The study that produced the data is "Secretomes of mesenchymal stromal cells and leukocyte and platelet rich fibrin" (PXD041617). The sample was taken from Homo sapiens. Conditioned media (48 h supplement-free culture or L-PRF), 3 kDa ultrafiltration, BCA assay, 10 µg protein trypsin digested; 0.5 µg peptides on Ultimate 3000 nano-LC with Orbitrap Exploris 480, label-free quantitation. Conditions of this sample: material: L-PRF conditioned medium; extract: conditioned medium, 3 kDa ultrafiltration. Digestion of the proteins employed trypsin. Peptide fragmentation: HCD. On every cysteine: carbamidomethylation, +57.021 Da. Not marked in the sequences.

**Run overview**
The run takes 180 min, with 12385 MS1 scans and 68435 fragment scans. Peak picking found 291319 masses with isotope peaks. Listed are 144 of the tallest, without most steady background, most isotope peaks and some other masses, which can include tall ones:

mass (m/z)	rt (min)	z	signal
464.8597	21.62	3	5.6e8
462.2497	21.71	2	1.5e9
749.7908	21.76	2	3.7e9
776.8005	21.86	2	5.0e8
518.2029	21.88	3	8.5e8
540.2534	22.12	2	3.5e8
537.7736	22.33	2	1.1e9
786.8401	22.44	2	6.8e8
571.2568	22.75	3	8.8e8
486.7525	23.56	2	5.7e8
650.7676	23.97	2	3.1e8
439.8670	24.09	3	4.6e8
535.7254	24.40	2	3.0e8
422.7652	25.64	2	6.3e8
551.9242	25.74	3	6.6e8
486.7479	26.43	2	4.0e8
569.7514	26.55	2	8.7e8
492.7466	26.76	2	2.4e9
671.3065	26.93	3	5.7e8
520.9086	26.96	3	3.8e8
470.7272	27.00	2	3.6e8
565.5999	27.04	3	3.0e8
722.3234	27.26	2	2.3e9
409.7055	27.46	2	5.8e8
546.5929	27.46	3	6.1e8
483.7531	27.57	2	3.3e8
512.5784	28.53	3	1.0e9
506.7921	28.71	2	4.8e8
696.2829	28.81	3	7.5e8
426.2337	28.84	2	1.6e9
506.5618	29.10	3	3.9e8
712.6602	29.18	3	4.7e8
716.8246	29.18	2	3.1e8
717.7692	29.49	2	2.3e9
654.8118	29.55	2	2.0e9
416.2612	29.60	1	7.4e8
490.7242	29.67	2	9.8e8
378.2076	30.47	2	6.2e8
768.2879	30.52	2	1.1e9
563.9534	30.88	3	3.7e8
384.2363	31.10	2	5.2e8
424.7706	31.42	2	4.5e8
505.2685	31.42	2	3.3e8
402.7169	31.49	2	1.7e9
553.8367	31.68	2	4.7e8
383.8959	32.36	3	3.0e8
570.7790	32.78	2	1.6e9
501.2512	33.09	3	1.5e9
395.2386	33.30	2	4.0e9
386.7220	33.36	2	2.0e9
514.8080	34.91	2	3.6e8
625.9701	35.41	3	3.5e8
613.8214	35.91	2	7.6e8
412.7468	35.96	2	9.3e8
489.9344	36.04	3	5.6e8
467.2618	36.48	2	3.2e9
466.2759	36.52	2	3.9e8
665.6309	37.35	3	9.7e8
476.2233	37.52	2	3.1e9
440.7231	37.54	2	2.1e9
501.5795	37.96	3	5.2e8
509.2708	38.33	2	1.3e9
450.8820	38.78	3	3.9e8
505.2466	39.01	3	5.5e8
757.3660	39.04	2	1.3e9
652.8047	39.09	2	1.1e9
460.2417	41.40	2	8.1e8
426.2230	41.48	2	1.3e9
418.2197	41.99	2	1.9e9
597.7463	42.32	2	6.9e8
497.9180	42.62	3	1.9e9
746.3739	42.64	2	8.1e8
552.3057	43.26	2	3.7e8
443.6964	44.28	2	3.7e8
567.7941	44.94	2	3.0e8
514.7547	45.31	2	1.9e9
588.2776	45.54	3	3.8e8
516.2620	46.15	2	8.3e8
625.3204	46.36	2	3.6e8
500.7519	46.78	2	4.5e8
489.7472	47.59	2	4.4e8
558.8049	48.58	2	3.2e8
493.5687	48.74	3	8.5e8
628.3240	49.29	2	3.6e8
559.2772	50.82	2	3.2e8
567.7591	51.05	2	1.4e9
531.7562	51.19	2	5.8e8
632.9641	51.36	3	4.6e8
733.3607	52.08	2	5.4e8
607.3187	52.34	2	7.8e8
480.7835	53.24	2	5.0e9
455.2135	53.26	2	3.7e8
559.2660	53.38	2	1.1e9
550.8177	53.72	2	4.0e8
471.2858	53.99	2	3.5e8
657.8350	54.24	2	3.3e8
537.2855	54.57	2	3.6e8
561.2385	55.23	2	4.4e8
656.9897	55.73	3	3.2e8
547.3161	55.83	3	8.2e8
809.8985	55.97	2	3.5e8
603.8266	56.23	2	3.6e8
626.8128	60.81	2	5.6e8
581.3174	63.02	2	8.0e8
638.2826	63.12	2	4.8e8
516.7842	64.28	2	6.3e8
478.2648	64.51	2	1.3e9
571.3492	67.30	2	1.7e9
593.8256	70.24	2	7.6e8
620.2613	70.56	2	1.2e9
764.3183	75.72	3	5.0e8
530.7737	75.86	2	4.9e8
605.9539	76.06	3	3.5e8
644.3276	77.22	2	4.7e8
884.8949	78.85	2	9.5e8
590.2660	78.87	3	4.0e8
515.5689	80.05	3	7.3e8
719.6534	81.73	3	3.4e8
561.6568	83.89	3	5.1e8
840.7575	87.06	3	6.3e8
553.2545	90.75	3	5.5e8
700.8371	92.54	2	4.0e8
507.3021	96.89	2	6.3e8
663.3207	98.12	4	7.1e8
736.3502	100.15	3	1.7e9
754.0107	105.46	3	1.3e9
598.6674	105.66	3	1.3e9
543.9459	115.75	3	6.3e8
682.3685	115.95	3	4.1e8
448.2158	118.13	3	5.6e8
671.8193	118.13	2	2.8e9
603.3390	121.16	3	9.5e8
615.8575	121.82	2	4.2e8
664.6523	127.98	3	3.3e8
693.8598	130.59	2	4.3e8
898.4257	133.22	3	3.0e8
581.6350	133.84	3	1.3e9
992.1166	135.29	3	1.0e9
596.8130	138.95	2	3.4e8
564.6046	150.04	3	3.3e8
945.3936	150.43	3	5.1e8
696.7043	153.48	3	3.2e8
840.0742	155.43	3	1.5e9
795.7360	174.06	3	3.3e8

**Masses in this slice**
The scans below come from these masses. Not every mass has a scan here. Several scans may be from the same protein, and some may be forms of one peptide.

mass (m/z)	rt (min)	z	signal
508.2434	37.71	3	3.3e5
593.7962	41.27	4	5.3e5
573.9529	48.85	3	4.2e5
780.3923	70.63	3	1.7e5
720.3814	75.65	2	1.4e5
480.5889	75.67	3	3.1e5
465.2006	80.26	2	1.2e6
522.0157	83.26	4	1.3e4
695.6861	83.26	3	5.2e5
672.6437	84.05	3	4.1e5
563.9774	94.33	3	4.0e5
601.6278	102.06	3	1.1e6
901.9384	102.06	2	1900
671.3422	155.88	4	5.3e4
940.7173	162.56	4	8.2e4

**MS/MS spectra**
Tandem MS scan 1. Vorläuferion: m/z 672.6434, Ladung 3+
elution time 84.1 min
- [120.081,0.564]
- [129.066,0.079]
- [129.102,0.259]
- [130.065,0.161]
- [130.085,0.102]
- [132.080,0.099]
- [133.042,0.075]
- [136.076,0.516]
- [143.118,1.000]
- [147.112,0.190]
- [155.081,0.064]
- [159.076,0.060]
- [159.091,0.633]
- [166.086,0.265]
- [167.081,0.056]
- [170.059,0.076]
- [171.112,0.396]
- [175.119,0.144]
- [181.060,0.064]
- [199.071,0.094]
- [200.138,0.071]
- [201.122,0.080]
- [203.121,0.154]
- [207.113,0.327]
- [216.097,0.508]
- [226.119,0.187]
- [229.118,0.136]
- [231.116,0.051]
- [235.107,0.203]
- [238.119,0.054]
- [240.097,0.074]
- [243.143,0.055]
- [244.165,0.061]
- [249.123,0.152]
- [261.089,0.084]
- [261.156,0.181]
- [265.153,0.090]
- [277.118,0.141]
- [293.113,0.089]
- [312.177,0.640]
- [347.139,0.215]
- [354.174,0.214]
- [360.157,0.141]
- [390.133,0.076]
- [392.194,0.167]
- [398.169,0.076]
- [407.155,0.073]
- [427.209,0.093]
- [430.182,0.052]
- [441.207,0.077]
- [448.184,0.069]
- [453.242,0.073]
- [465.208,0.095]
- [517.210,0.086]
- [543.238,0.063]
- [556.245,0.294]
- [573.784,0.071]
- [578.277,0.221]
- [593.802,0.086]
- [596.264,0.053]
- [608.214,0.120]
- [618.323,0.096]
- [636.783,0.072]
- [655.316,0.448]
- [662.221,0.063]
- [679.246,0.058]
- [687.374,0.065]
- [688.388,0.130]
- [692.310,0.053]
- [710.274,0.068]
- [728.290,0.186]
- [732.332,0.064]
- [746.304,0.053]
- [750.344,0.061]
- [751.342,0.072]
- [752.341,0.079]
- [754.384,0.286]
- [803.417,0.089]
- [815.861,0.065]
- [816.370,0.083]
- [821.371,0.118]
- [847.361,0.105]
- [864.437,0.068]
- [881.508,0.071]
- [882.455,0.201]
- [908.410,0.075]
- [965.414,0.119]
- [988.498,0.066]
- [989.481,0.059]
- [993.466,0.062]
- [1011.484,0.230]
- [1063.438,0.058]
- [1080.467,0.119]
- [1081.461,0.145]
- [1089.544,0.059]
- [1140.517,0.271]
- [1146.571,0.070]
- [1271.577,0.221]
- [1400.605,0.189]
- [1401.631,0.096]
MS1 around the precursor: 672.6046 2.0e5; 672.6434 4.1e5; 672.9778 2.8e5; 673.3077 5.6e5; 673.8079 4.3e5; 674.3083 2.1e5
Marked peaks: 175.119 -> y1, 312.177 -> y2, 427.209 -> y3, 556.245 -> y4, 655.316 -> y5, 754.384 -> y6, 1011.484 -> y8, 1140.517 -> y9, 1271.577 -> y10, 1400.605 -> y11, 750.344 -> y12 2+, 815.861 -> y13 2+, 171.112 -> b2, 864.437 -> y7-H2O, 993.466 -> y8-H2O, 143.118 -> a2, 347.139 -> internal SQM, 360.157 -> internal MVE, 390.133 -> internal EME
Peptide matches:
1. AVSQMVEMEEQVVEDHR [firm]
From: Kinesin-like protein KIF2A (KIF2A, O00139)

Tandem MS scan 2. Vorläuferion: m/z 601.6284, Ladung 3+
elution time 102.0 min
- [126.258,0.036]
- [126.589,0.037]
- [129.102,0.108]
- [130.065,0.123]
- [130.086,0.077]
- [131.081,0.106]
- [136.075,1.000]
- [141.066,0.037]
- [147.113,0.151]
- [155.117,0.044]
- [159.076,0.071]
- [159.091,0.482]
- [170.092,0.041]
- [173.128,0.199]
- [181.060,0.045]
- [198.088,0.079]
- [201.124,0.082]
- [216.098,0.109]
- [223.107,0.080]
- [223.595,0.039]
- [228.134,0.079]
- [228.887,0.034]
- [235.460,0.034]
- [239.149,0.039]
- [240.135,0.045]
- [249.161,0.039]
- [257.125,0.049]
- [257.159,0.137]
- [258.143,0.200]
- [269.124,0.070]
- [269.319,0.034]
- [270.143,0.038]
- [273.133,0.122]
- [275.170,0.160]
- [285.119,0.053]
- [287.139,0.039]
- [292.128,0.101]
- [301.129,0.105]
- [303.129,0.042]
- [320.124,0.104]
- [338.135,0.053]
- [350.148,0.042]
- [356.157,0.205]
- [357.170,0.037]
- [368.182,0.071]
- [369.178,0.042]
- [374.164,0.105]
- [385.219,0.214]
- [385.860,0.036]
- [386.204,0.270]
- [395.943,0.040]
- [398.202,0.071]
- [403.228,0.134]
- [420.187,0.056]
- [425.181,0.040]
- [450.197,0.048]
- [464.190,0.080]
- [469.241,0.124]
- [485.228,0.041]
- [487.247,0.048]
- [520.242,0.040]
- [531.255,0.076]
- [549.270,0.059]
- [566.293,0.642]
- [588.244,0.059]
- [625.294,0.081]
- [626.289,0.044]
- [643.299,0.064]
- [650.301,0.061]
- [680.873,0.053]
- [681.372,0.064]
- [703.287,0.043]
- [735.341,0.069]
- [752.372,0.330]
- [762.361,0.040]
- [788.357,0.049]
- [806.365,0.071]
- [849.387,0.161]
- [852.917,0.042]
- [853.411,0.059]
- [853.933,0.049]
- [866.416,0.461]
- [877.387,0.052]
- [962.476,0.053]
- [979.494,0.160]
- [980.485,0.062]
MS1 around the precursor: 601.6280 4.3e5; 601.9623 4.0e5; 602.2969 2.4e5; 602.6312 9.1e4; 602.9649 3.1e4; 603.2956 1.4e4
Marked peaks: 147.113 -> y1, 275.170 -> y2, 403.228 -> y3, 566.293 -> y4, 752.372 -> y5, 866.416 -> y6, 979.494 -> y7, 159.076 -> b2, 287.139 -> b3, 374.164 -> b4, 487.247 -> b5, 129.102 -> y1-H2O, 130.086 -> y1-NH3, 257.159 -> y2-H2O, 258.143 -> y2-NH3, 385.219 -> y3-H2O, 386.204 -> y3-NH3, 549.270 -> y4-NH3, 735.341 -> y5-NH3, 368.182 -> y5-NH3 2+, 849.387 -> y6-NH3, 962.476 -> y7-NH3, 650.301 -> y10-NH3 2+, 141.066 -> b2-H2O, 269.124 -> b3-H2O, 356.157 -> b4-H2O, 469.241 -> b5-H2O, 643.299 -> b7-H2O, 806.365 -> b8-H2O, 131.081 -> a2, 173.128 -> internal SI-CO, 198.088 -> internal SQ-H2O, 201.124 -> internal SI, 216.098 -> internal SQ, 228.134 -> internal LN, 257.125 -> internal QQ, 273.133 -> internal NW-CO, 285.119 -> internal SQS-H2O, 292.128 -> internal YQ, 301.129 -> internal NW, 303.129 -> internal SQS, 320.124 -> internal SSY-H2O, 338.135 -> internal SSY, 350.148 -> internal WY, 420.187 -> internal YQQ, 464.190 -> internal NWY, 136.075 -> Imm-Y, 159.091 -> Imm-W
Peptide matches:
1. ASQSISSYLNWYQQK [firm]
From: Immunoglobulin kappa variable 1-39 (IGKV1-39, P01597)

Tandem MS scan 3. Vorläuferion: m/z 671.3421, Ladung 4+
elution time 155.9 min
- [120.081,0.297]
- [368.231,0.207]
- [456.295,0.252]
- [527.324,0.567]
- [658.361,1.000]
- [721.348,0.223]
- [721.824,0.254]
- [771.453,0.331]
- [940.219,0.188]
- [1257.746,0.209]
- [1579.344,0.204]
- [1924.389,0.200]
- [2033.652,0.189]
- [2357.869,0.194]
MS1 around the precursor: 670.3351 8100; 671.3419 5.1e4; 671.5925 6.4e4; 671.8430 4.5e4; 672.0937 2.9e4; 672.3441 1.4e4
Marked peaks: 456.295 -> y4, 527.324 -> y5, 658.361 -> y6, 771.453 -> y7, 368.231 -> y3-NH3, 120.081 -> Imm-F
Peptide matches:
1. FGGVLHLSDLDDDGLDEIIMAAPLR [tentative]
From: Phosphatidylinositol-glycan-specific phospholipase D (GPLD1, P80108), if the peptide is right

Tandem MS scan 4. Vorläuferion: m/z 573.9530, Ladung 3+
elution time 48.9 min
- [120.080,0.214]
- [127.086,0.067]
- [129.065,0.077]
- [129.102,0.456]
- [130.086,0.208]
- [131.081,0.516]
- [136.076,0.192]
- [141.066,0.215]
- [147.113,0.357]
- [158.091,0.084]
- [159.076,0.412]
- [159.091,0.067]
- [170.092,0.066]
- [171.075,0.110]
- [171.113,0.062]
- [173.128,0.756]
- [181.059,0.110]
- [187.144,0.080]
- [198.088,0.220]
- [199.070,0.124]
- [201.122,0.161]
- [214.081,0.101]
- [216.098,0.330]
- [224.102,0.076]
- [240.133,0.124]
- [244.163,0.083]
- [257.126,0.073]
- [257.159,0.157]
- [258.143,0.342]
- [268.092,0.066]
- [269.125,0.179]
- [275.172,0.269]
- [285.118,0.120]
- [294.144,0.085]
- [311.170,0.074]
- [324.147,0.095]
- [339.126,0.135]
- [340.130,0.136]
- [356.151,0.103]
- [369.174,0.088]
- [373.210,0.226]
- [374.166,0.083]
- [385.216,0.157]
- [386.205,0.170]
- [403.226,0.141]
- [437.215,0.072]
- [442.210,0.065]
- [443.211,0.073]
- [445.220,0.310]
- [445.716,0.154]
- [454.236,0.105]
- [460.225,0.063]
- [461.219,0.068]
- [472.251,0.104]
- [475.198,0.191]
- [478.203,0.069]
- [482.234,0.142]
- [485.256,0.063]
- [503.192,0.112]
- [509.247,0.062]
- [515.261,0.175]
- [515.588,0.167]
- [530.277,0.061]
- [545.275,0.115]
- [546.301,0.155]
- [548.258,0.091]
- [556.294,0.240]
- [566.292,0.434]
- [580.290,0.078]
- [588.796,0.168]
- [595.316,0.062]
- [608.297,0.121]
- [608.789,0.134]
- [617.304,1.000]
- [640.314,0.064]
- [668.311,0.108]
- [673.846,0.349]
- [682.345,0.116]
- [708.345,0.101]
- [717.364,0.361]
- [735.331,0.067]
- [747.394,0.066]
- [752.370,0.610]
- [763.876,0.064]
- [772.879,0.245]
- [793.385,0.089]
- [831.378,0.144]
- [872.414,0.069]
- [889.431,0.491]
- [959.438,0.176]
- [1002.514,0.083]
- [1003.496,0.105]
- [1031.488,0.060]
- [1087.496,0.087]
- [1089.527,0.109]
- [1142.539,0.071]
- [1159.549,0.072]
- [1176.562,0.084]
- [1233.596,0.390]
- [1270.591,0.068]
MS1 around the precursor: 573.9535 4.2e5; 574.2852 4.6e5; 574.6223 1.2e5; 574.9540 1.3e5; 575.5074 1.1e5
Marked peaks: 147.113 -> y1, 275.172 -> y2, 403.226 -> y3, 566.292 -> y4, 752.370 -> y5, 889.431 -> y6, 445.220 -> y6 2+, 1002.514 -> y7, 545.275 -> y8 2+, 1176.562 -> y9, 588.796 -> y9 2+, 1233.596 -> y10, 617.304 -> y10 2+, 673.846 -> y11 2+, 717.364 -> y12 2+, 159.076 -> b2, 374.166 -> b4, 129.102 -> y1-H2O, 130.086 -> y1-NH3, 257.159 -> y2-H2O, 258.143 -> y2-NH3, 385.216 -> y3-H2O, 386.205 -> y3-NH3, 872.414 -> y6-NH3, 1159.549 -> y9-NH3, 608.297 -> y10-H2O 2+, 608.789 -> y10-NH3 2+, 708.345 -> y12-H2O 2+, 772.879 -> y13-NH3 2+, 141.066 -> b2-H2O, 269.125 -> b3-H2O, 356.151 -> b4-H2O, 131.081 -> a2, 171.113 -> internal IG, 173.128 -> internal SI-CO, 198.088 -> internal SQ-H2O, 201.122 -> internal SI, 216.098 -> internal SQ, 257.126 -> internal QQ, 324.147 -> internal HW, 136.076 -> Imm-Y, 159.091 -> Imm-W
Peptide matches:
1. ASQSIGSSLHWYQQK [firm]
From: Immunoglobulin kappa variable 6D-21 (IGKV6D-21, A0A0A0MT36) (or a close relative)

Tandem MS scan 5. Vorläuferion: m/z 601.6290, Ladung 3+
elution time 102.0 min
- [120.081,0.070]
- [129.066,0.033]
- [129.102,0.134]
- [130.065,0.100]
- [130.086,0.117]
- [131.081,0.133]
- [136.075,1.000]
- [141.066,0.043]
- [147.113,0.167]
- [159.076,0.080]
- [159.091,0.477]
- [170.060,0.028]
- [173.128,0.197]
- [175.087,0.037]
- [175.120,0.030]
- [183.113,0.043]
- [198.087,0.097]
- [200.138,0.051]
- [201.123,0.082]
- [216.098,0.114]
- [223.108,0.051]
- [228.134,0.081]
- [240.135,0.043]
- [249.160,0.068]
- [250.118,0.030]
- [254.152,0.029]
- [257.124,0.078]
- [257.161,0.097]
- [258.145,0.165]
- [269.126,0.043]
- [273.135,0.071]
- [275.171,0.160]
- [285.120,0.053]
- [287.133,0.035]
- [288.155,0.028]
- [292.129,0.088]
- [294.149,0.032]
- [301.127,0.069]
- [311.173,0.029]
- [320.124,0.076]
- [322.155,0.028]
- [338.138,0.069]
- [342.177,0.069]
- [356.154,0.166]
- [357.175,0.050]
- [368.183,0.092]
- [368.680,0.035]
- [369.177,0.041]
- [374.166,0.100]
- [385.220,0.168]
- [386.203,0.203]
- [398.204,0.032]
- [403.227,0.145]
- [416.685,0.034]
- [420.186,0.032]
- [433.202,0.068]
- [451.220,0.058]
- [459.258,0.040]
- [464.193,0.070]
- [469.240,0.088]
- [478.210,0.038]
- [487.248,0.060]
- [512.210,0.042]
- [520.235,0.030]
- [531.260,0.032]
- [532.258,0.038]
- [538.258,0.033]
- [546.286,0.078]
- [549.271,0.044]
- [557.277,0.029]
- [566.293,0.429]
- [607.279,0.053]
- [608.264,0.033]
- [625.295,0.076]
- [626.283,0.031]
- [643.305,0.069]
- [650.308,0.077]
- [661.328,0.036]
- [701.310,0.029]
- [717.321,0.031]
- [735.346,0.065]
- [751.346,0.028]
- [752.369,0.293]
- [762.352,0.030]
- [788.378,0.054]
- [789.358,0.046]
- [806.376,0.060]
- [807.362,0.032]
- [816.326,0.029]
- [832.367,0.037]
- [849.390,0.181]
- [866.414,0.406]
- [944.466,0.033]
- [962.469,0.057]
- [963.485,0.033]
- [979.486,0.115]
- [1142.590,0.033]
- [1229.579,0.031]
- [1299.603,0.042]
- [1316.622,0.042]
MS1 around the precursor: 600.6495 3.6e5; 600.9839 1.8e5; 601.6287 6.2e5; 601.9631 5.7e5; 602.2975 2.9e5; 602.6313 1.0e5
Same precursor as scan 2 and at about the same time. Recurring here: scan 2's b5, y1, y2, y3, y4, y5, y6 and y7.
Marked peaks: 147.113 -> y1, 275.171 -> y2, 403.227 -> y3, 566.293 -> y4, 752.369 -> y5, 866.414 -> y6, 979.486 -> y7, 1229.579 -> y9, 1316.622 -> y10, 159.076 -> b2, 287.133 -> b3, 374.166 -> b4, 487.248 -> b5, 129.102 -> y1-H2O, 130.086 -> y1-NH3, 257.161 -> y2-H2O, 258.145 -> y2-NH3, 385.220 -> y3-H2O, 386.203 -> y3-NH3, 549.271 -> y4-NH3, 735.346 -> y5-NH3, 849.390 -> y6-NH3, 962.469 -> y7-NH3, 1299.603 -> y10-NH3, 650.308 -> y10-NH3 2+, 141.066 -> b2-H2O, 269.126 -> b3-H2O, 356.154 -> b4-H2O, 469.240 -> b5-H2O, 643.305 -> b7-H2O, 806.376 -> b8-H2O, 131.081 -> a2, 173.128 -> internal SI-CO, 183.113 -> internal SI-H2O, 198.087 -> internal SQ-H2O, 200.138 -> internal LN-CO, 201.123 -> internal SI, 216.098 -> internal SQ, 228.134 -> internal LN, 257.124 -> internal QQ, 273.135 -> internal NW-CO, 288.155 -> internal SIS, 292.129 -> internal YQ, 301.127 -> internal NW, 420.186 -> internal YQQ, 451.220 -> internal ISSY, 464.193 -> internal NWY, 478.210 -> internal WYQ, 136.075 -> Imm-Y, 159.091 -> Imm-W
Peptide matches:
1. ASQSISSYLNWYQQK [firm]
From: Immunoglobulin kappa variable 1-39 (IGKV1-39, P01597)

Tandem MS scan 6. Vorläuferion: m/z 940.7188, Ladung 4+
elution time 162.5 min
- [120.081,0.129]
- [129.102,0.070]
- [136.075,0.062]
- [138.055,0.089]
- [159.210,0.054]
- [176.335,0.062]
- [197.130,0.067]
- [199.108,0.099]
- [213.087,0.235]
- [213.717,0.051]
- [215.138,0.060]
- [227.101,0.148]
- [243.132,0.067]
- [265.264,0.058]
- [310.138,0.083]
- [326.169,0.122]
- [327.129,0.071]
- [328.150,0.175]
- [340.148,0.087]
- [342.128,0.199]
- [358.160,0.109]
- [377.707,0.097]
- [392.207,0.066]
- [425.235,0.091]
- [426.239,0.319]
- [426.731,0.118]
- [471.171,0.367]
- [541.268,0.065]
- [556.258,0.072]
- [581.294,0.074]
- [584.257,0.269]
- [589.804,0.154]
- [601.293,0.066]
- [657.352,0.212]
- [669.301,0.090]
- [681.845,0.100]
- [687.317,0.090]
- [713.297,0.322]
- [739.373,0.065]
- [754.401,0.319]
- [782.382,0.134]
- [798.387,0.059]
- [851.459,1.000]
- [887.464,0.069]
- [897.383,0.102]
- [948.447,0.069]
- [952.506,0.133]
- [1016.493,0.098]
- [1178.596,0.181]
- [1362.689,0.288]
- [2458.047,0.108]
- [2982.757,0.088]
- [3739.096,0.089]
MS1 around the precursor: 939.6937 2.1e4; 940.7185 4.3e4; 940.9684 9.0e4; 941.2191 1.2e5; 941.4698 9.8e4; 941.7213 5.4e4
Marked peaks: 392.207 -> y4, 657.352 -> y7, 754.401 -> y8, 377.707 -> y8 2+, 851.459 -> y9, 426.239 -> y9 2+, 952.506 -> y10, 1178.596 -> y12, 589.804 -> y12 2+, 1362.689 -> y14, 681.845 -> y14 2+, 243.132 -> b2, 358.160 -> b3, 687.317 -> b6, 129.102 -> y1-H2O, 581.294 -> y12-NH3 2+, 340.148 -> b3-H2O, 669.301 -> b6-H2O, 782.382 -> b7-H2O, 1016.493 -> b9-H2O, 215.138 -> a2, 199.108 -> internal TP, 213.087 -> internal PD, 227.101 -> internal EP, 310.138 -> internal PET-H2O, 326.169 -> internal PDL, 327.129 -> internal NPD, 328.150 -> internal PET, 342.128 -> internal PDE, 425.235 -> internal PDLV, 471.171 -> internal PDEE, 584.257 -> internal PDEEI, 713.297 -> internal PDEEIE, 120.081 -> Imm-F
Peptide matches:
1. EIDLESIFSLNPDLVPDEEIEPSPETPPPPASSAK [good]
From: Kinesin-like protein KIF2A (KIF2A, O00139)

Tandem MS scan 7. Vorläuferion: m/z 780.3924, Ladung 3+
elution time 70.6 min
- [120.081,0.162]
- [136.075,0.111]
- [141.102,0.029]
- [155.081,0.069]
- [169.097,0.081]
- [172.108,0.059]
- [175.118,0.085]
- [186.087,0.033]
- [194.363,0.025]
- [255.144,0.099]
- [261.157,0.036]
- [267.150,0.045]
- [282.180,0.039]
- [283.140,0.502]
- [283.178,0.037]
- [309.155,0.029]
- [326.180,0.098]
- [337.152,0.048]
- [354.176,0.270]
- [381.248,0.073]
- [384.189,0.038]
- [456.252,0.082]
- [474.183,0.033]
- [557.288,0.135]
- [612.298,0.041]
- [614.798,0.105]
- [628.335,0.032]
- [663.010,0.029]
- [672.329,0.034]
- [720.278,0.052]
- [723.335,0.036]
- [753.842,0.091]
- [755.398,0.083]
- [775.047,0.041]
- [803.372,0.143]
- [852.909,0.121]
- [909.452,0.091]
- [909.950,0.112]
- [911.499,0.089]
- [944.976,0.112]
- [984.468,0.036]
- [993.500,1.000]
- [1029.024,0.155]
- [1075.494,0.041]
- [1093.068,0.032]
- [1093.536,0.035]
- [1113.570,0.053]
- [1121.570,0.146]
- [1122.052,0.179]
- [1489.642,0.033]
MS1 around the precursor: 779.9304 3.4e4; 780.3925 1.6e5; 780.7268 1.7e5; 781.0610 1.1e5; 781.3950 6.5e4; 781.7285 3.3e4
Marked peaks: none made
Peptide matches: unknown

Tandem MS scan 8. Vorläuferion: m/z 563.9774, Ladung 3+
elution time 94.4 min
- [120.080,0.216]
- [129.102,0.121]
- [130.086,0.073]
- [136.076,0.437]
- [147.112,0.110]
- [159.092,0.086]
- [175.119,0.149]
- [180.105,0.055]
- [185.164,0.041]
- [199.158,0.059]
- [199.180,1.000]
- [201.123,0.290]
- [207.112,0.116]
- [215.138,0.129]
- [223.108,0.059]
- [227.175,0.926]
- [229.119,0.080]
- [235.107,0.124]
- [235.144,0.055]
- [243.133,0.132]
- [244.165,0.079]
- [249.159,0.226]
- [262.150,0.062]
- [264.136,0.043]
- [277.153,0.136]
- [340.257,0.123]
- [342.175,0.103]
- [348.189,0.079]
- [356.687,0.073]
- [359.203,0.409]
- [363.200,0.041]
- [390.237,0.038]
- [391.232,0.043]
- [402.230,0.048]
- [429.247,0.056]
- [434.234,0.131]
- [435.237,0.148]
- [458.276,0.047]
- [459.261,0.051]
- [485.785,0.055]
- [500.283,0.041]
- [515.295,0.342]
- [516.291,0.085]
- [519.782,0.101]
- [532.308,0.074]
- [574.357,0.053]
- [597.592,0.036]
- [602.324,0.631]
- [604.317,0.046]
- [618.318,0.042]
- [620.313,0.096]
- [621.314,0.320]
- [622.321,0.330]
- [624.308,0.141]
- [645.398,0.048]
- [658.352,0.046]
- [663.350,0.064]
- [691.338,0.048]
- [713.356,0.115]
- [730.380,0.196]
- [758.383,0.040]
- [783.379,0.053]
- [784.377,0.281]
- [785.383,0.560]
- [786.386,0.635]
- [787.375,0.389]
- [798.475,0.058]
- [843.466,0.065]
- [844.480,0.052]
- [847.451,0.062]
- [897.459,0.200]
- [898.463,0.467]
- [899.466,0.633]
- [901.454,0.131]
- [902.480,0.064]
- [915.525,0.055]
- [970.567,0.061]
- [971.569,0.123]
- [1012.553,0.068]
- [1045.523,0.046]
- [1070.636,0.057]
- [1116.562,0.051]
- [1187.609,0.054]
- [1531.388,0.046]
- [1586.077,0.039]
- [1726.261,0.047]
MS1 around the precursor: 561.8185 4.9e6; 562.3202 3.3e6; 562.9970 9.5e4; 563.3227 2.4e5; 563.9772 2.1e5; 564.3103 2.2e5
Marked peaks: 175.119 -> y1, 262.150 -> y2, 359.203 -> y3, 180.105 -> y3 2+, 458.276 -> y4, 515.295 -> y5, 602.324 -> y6, 730.380 -> y7, 843.466 -> y8, 1045.523 -> y10, 1116.562 -> y11, 1187.609 -> y12, 227.175 -> b2, 340.257 -> b3, 574.357 -> b5, 645.398 -> b6, 847.451 -> b8, 342.175 -> y3-NH3, 713.356 -> y7-NH3, 356.687 -> y7-H2O 2+, 199.180 -> a2, 348.189 -> internal IYA, 390.237 -> internal LIY, 136.076 -> Imm-Y
Peptide matches:
1. LLIYAASS(+27.99)LQSGVPSR [tentative]
2. LLIYAAS(+27.99)SLQSGVPSR [tentative]
Localization is not certain.
From: Immunoglobulin kappa variable 1-39 (IGKV1-39, P01597) (or a close relative)

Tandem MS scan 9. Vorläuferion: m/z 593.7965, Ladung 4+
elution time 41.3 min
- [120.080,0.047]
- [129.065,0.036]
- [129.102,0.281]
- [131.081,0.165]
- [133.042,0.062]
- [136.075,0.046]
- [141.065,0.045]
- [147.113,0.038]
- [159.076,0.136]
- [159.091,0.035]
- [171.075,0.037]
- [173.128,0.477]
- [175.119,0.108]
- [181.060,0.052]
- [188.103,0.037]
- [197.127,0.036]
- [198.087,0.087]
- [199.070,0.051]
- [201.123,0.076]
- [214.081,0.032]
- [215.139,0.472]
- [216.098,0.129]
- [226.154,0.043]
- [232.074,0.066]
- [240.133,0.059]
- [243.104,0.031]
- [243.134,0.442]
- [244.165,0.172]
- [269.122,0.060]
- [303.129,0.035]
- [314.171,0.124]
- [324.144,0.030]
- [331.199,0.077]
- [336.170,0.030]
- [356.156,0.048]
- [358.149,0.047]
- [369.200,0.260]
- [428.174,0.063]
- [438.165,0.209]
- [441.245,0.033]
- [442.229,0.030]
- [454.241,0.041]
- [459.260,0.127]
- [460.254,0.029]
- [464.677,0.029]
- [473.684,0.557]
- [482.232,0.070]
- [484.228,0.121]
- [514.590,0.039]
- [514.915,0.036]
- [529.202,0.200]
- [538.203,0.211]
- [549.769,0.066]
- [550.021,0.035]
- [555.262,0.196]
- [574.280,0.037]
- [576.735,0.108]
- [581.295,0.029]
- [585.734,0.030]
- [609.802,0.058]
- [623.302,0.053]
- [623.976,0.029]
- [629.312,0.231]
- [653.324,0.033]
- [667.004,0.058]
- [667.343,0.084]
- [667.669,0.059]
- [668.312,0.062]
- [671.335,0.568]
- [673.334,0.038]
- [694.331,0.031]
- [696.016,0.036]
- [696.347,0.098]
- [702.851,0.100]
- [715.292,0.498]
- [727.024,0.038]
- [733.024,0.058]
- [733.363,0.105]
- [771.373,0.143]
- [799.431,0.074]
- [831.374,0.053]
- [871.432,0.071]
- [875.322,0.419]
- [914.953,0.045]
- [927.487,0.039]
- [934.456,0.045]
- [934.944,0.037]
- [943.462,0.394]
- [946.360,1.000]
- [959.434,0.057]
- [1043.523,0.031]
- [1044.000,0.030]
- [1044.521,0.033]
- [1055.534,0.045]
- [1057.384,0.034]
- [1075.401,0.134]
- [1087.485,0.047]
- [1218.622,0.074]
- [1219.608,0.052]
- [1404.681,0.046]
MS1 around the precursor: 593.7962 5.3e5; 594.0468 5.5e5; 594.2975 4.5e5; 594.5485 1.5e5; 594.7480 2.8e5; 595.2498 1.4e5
Relative to scan 4, the neutral mass is about 652.32 Da heavier. The peaks in common include scan 4's b2 and y1. Moved by the same mass, divided by the ion's charge: that scan's y2 to 927.487 (y8 here), y3 to 1055.534 (y9 here), y4 to 1218.622 (y10 here), y5 to 1404.681 (y11 here), y6 2+ to 771.373 (y12 2+ here).
Marked peaks: 147.113 -> y1, 244.165 -> y2, 331.199 -> y3, 459.260 -> y4, 574.280 -> y5, 671.335 -> y6, 336.170 -> y6 2+, 799.431 -> y7, 927.487 -> y8, 1055.534 -> y9, 1218.622 -> y10, 609.802 -> y10 2+, 1404.681 -> y11, 702.851 -> y11 2+, 771.373 -> y12 2+, 514.590 -> y12 3+, 871.432 -> y14 2+, 581.295 -> y14 3+, 914.953 -> y15 2+, 943.462 -> y16 2+, 629.312 -> y16 3+, 667.004 -> y17 3+, 1043.523 -> y18 2+, 696.016 -> y18 3+, 159.076 -> b2, 129.102 -> y1-H2O, 226.154 -> y2-H2O, 314.171 -> y3-NH3, 441.245 -> y4-H2O, 442.229 -> y4-NH3, 653.324 -> y6-H2O, 694.331 -> y11-NH3 2+, 934.456 -> y16-H2O 2+, 934.944 -> y16-NH3 2+, 141.065 -> b2-H2O, 269.122 -> b3-H2O, 356.156 -> b4-H2O, 131.081 -> a2, 303.129 -> internal SQS, 428.174 -> internal PDQS, 136.075 -> Imm-Y, 159.091 -> Imm-W, 667.343 -> y17 3+ isotope
Peptide matches:
1. ASQSIGSSLHWYQQKPDQSPK [firm]
From: Immunoglobulin kappa variable 6D-21 (IGKV6D-21, A0A0A0MT36) (or a close relative)

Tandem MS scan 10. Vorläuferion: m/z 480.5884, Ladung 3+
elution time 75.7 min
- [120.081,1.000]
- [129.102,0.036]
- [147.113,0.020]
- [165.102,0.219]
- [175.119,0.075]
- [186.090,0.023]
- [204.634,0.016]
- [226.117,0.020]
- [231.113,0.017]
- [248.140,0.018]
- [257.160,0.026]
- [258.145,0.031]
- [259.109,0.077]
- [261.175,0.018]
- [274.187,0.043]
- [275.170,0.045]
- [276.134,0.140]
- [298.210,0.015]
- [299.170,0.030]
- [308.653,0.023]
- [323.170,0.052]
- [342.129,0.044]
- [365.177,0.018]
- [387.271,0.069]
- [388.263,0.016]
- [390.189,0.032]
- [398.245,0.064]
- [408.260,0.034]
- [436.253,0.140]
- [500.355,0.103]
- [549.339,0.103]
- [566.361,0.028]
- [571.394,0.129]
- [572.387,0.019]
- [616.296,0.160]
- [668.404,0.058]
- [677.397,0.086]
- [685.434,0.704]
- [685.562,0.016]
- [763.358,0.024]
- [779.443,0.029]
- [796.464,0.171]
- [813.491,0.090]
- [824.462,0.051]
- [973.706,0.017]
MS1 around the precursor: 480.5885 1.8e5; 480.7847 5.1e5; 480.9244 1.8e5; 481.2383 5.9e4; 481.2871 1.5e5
Marked peaks: 147.113 -> y1, 275.170 -> y2, 616.296 -> y5, 308.653 -> y5 2+, 763.358 -> y6, 323.170 -> b3, 436.253 -> b4, 549.339 -> b5, 677.397 -> b6, 824.462 -> b7, 129.102 -> y1-H2O, 257.160 -> y2-H2O, 258.145 -> y2-NH3, 408.260 -> a4, 796.464 -> a7, 226.117 -> internal PQ, 248.140 -> internal QF-CO, 276.134 -> internal QF, 342.129 -> internal PED, 120.081 -> Imm-F
Peptide matches:
1. PPQIIQFPEDQK [firm]
From: Myosin light chain kinase, smooth muscle (MYLK, Q15746)

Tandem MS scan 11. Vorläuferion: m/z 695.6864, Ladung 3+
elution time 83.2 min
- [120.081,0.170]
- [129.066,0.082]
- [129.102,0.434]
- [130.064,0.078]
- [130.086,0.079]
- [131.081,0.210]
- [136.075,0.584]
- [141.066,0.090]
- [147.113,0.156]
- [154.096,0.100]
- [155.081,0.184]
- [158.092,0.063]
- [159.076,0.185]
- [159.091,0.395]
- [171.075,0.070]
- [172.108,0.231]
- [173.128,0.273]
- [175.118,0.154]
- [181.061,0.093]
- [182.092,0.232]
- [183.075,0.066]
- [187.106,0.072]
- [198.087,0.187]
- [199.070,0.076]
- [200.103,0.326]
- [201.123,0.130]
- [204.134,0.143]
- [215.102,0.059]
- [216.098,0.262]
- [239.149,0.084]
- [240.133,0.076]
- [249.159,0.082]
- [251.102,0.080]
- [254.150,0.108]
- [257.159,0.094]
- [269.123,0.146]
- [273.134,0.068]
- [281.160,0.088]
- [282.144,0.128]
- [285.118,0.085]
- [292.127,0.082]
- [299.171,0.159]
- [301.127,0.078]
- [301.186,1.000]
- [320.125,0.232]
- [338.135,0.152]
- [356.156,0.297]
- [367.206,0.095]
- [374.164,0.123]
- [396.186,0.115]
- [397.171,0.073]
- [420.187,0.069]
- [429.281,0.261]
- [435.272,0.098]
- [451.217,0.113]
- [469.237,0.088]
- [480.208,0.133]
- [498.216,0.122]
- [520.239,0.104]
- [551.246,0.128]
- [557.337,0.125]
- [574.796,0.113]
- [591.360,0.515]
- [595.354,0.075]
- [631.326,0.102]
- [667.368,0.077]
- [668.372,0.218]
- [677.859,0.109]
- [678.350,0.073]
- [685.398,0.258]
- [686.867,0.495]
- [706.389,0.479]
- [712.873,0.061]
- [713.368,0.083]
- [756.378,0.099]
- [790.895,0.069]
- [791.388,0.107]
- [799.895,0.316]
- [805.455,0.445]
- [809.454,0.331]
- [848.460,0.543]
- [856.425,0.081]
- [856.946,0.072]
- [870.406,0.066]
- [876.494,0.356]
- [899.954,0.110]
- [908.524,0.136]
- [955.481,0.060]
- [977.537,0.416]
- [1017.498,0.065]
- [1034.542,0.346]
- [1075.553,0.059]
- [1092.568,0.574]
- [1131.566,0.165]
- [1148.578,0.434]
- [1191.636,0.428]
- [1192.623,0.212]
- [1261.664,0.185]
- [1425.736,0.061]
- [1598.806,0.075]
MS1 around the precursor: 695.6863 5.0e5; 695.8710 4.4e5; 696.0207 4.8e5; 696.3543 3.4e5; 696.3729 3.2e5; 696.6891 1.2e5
Relative to scan 5, this peptide measures about 282.17 Da heavier. The peaks in common include scan 5's b2, b4 and y1. Moved by the same mass: scan 5's y2 to 557.337 (y5 here), y3 to 685.398 (y6 here), y4 to 848.460 (y7 here), y5 to 1034.542 (y8 here), y6 to 1148.578 (y9 here).
Marked peaks: 147.113 -> y1, 204.134 -> y2, 301.186 -> y3, 429.281 -> y4, 557.337 -> y5, 685.398 -> y6, 848.460 -> y7, 1034.542 -> y8, 1148.578 -> y9, 574.796 -> y9 2+, 1261.664 -> y10, 631.326 -> y10 2+, 712.873 -> y11 2+, 756.378 -> y12 2+, 1598.806 -> y13, 799.895 -> y13 2+, 899.954 -> y15 2+, 159.076 -> b2, 374.164 -> b4, 129.102 -> y1-H2O, 130.086 -> y1-NH3, 187.106 -> y2-NH3, 668.372 -> y6-NH3, 1017.498 -> y8-NH3, 1131.566 -> y9-NH3, 790.895 -> y13-H2O 2+, 791.388 -> y13-NH3 2+, 955.481 -> y16-NH3 2+, 141.066 -> b2-H2O, 269.123 -> b3-H2O, 356.156 -> b4-H2O, 469.237 -> b5-H2O, 131.081 -> a2, 320.125 -> internal SSY-H2O, 338.135 -> internal SSY, 420.187 -> internal YQQ, 451.217 -> internal ISSY, 136.075 -> Imm-Y, 159.091 -> Imm-W, 713.368 -> y11 2+ isotope
Peptide matches:
1. ASQSISSYLNWYQQKPGK [firm]
From: Immunoglobulin kappa variable 1-39 (IGKV1-39, P01597)
Likely also present: QAVDTAVDGVFIR (2+), giving 175.118 -> y1, 200.103 -> b2, 299.171 -> b3, 435.272 -> y3, 591.360 -> y5, 706.389 -> y6, 805.455 -> y7, 876.494 -> y8, 977.537 -> y9, 1092.568 -> y10, 1191.636 -> y11

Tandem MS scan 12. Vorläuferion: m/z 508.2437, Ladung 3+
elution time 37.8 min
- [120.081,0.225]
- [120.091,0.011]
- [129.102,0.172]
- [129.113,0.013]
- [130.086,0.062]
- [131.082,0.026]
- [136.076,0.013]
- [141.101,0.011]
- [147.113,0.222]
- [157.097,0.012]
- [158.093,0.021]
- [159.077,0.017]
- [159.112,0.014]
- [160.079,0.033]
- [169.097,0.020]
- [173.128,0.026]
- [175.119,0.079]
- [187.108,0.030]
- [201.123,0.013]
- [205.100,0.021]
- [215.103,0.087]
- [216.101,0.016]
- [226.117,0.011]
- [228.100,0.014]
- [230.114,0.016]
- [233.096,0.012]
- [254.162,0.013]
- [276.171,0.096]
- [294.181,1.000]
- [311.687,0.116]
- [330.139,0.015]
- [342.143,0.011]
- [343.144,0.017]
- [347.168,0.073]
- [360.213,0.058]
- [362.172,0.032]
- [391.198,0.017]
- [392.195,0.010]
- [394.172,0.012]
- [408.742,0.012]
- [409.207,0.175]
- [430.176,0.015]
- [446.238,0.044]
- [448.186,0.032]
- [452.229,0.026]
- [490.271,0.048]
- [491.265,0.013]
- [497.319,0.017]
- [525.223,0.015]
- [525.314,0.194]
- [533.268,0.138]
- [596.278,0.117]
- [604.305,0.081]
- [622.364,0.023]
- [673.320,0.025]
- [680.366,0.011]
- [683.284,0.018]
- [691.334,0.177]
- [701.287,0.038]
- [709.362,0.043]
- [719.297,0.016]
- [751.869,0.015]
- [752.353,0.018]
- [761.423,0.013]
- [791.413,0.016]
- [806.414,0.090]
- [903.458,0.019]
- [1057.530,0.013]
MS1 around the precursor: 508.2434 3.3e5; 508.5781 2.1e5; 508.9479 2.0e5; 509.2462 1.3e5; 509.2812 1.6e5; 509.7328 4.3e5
Marked peaks: 175.119 -> y1, 347.168 -> y3, 446.238 -> y4, 533.268 -> y5, 604.305 -> y6, 691.334 -> y7, 233.096 -> b2, 448.186 -> b4, 719.297 -> b7, 158.093 -> y1-NH3, 330.139 -> y3-NH3, 673.320 -> y7-H2O, 1057.530 -> y11-H2O, 343.144 -> b3-H2O, 430.176 -> b4-H2O, 701.287 -> b7-H2O, 205.100 -> a2, 129.113 -> Imm-R
Peptide matches:
1. MTQSPSSLSASVGDR [firm]
From: Immunoglobulin kappa variable 1-39 (IGKV1-39, P01597) (or a close relative)

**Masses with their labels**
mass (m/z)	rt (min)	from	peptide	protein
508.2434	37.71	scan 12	MTQSPSSLSASVGDR	IGKV1-39 (or a close relative)
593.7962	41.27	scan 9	ASQSIGSSLHWYQQKPDQSPK	IGKV6D-21 (or a close relative)
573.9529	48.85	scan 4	ASQSIGSSLHWYQQK	IGKV6D-21 (or a close relative)
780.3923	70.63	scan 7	not assigned	-
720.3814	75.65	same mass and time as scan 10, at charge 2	PPQIIQFPEDQK	MYLK
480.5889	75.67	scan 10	PPQIIQFPEDQK	MYLK
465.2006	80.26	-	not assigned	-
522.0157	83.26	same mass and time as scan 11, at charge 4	ASQSISSYLNWYQQKPGK	IGKV1-39
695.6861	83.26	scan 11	ASQSISSYLNWYQQKPGK	IGKV1-39
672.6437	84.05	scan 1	AVSQMVEMEEQVVEDHR	KIF2A
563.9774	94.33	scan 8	LLIYAASS(+27.99)LQSGVPSR (site uncertain)	IGKV1-39 (or a close relative)
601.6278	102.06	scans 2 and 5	ASQSISSYLNWYQQK	IGKV1-39
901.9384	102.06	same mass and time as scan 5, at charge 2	ASQSISSYLNWYQQK	IGKV1-39
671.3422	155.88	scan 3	FGGVLHLSDLDDDGLDEIIMAAPLR (uncertain)	GPLD1, if the peptide is right
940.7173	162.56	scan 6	EIDLESIFSLNPDLVPDEEIEPSPETPPPPASSAK	KIF2A

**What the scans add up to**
- Scans 1 and 6: 2 peptides of Kinesin-like protein KIF2A (KIF2A, O00139). These scans cover residues 53-87 and 613-629 of its 706 residues.
- Scans 2, 5, 8, 11 and 12: 4 peptides of Immunoglobulin kappa variable 1-39 (IGKV1-39, P01597). These scans cover residues 26-40, 47-64 and 68-83 of its 117 residues. 2 of the peptides could also come from a close relative.
- Scans 4 and 9: 2 peptides of Immunoglobulin kappa variable 6D-21 (IGKV6D-21, A0A0A0MT36). These scans cover residues 44-64 of its 114 residues. Each could also come from a close relative.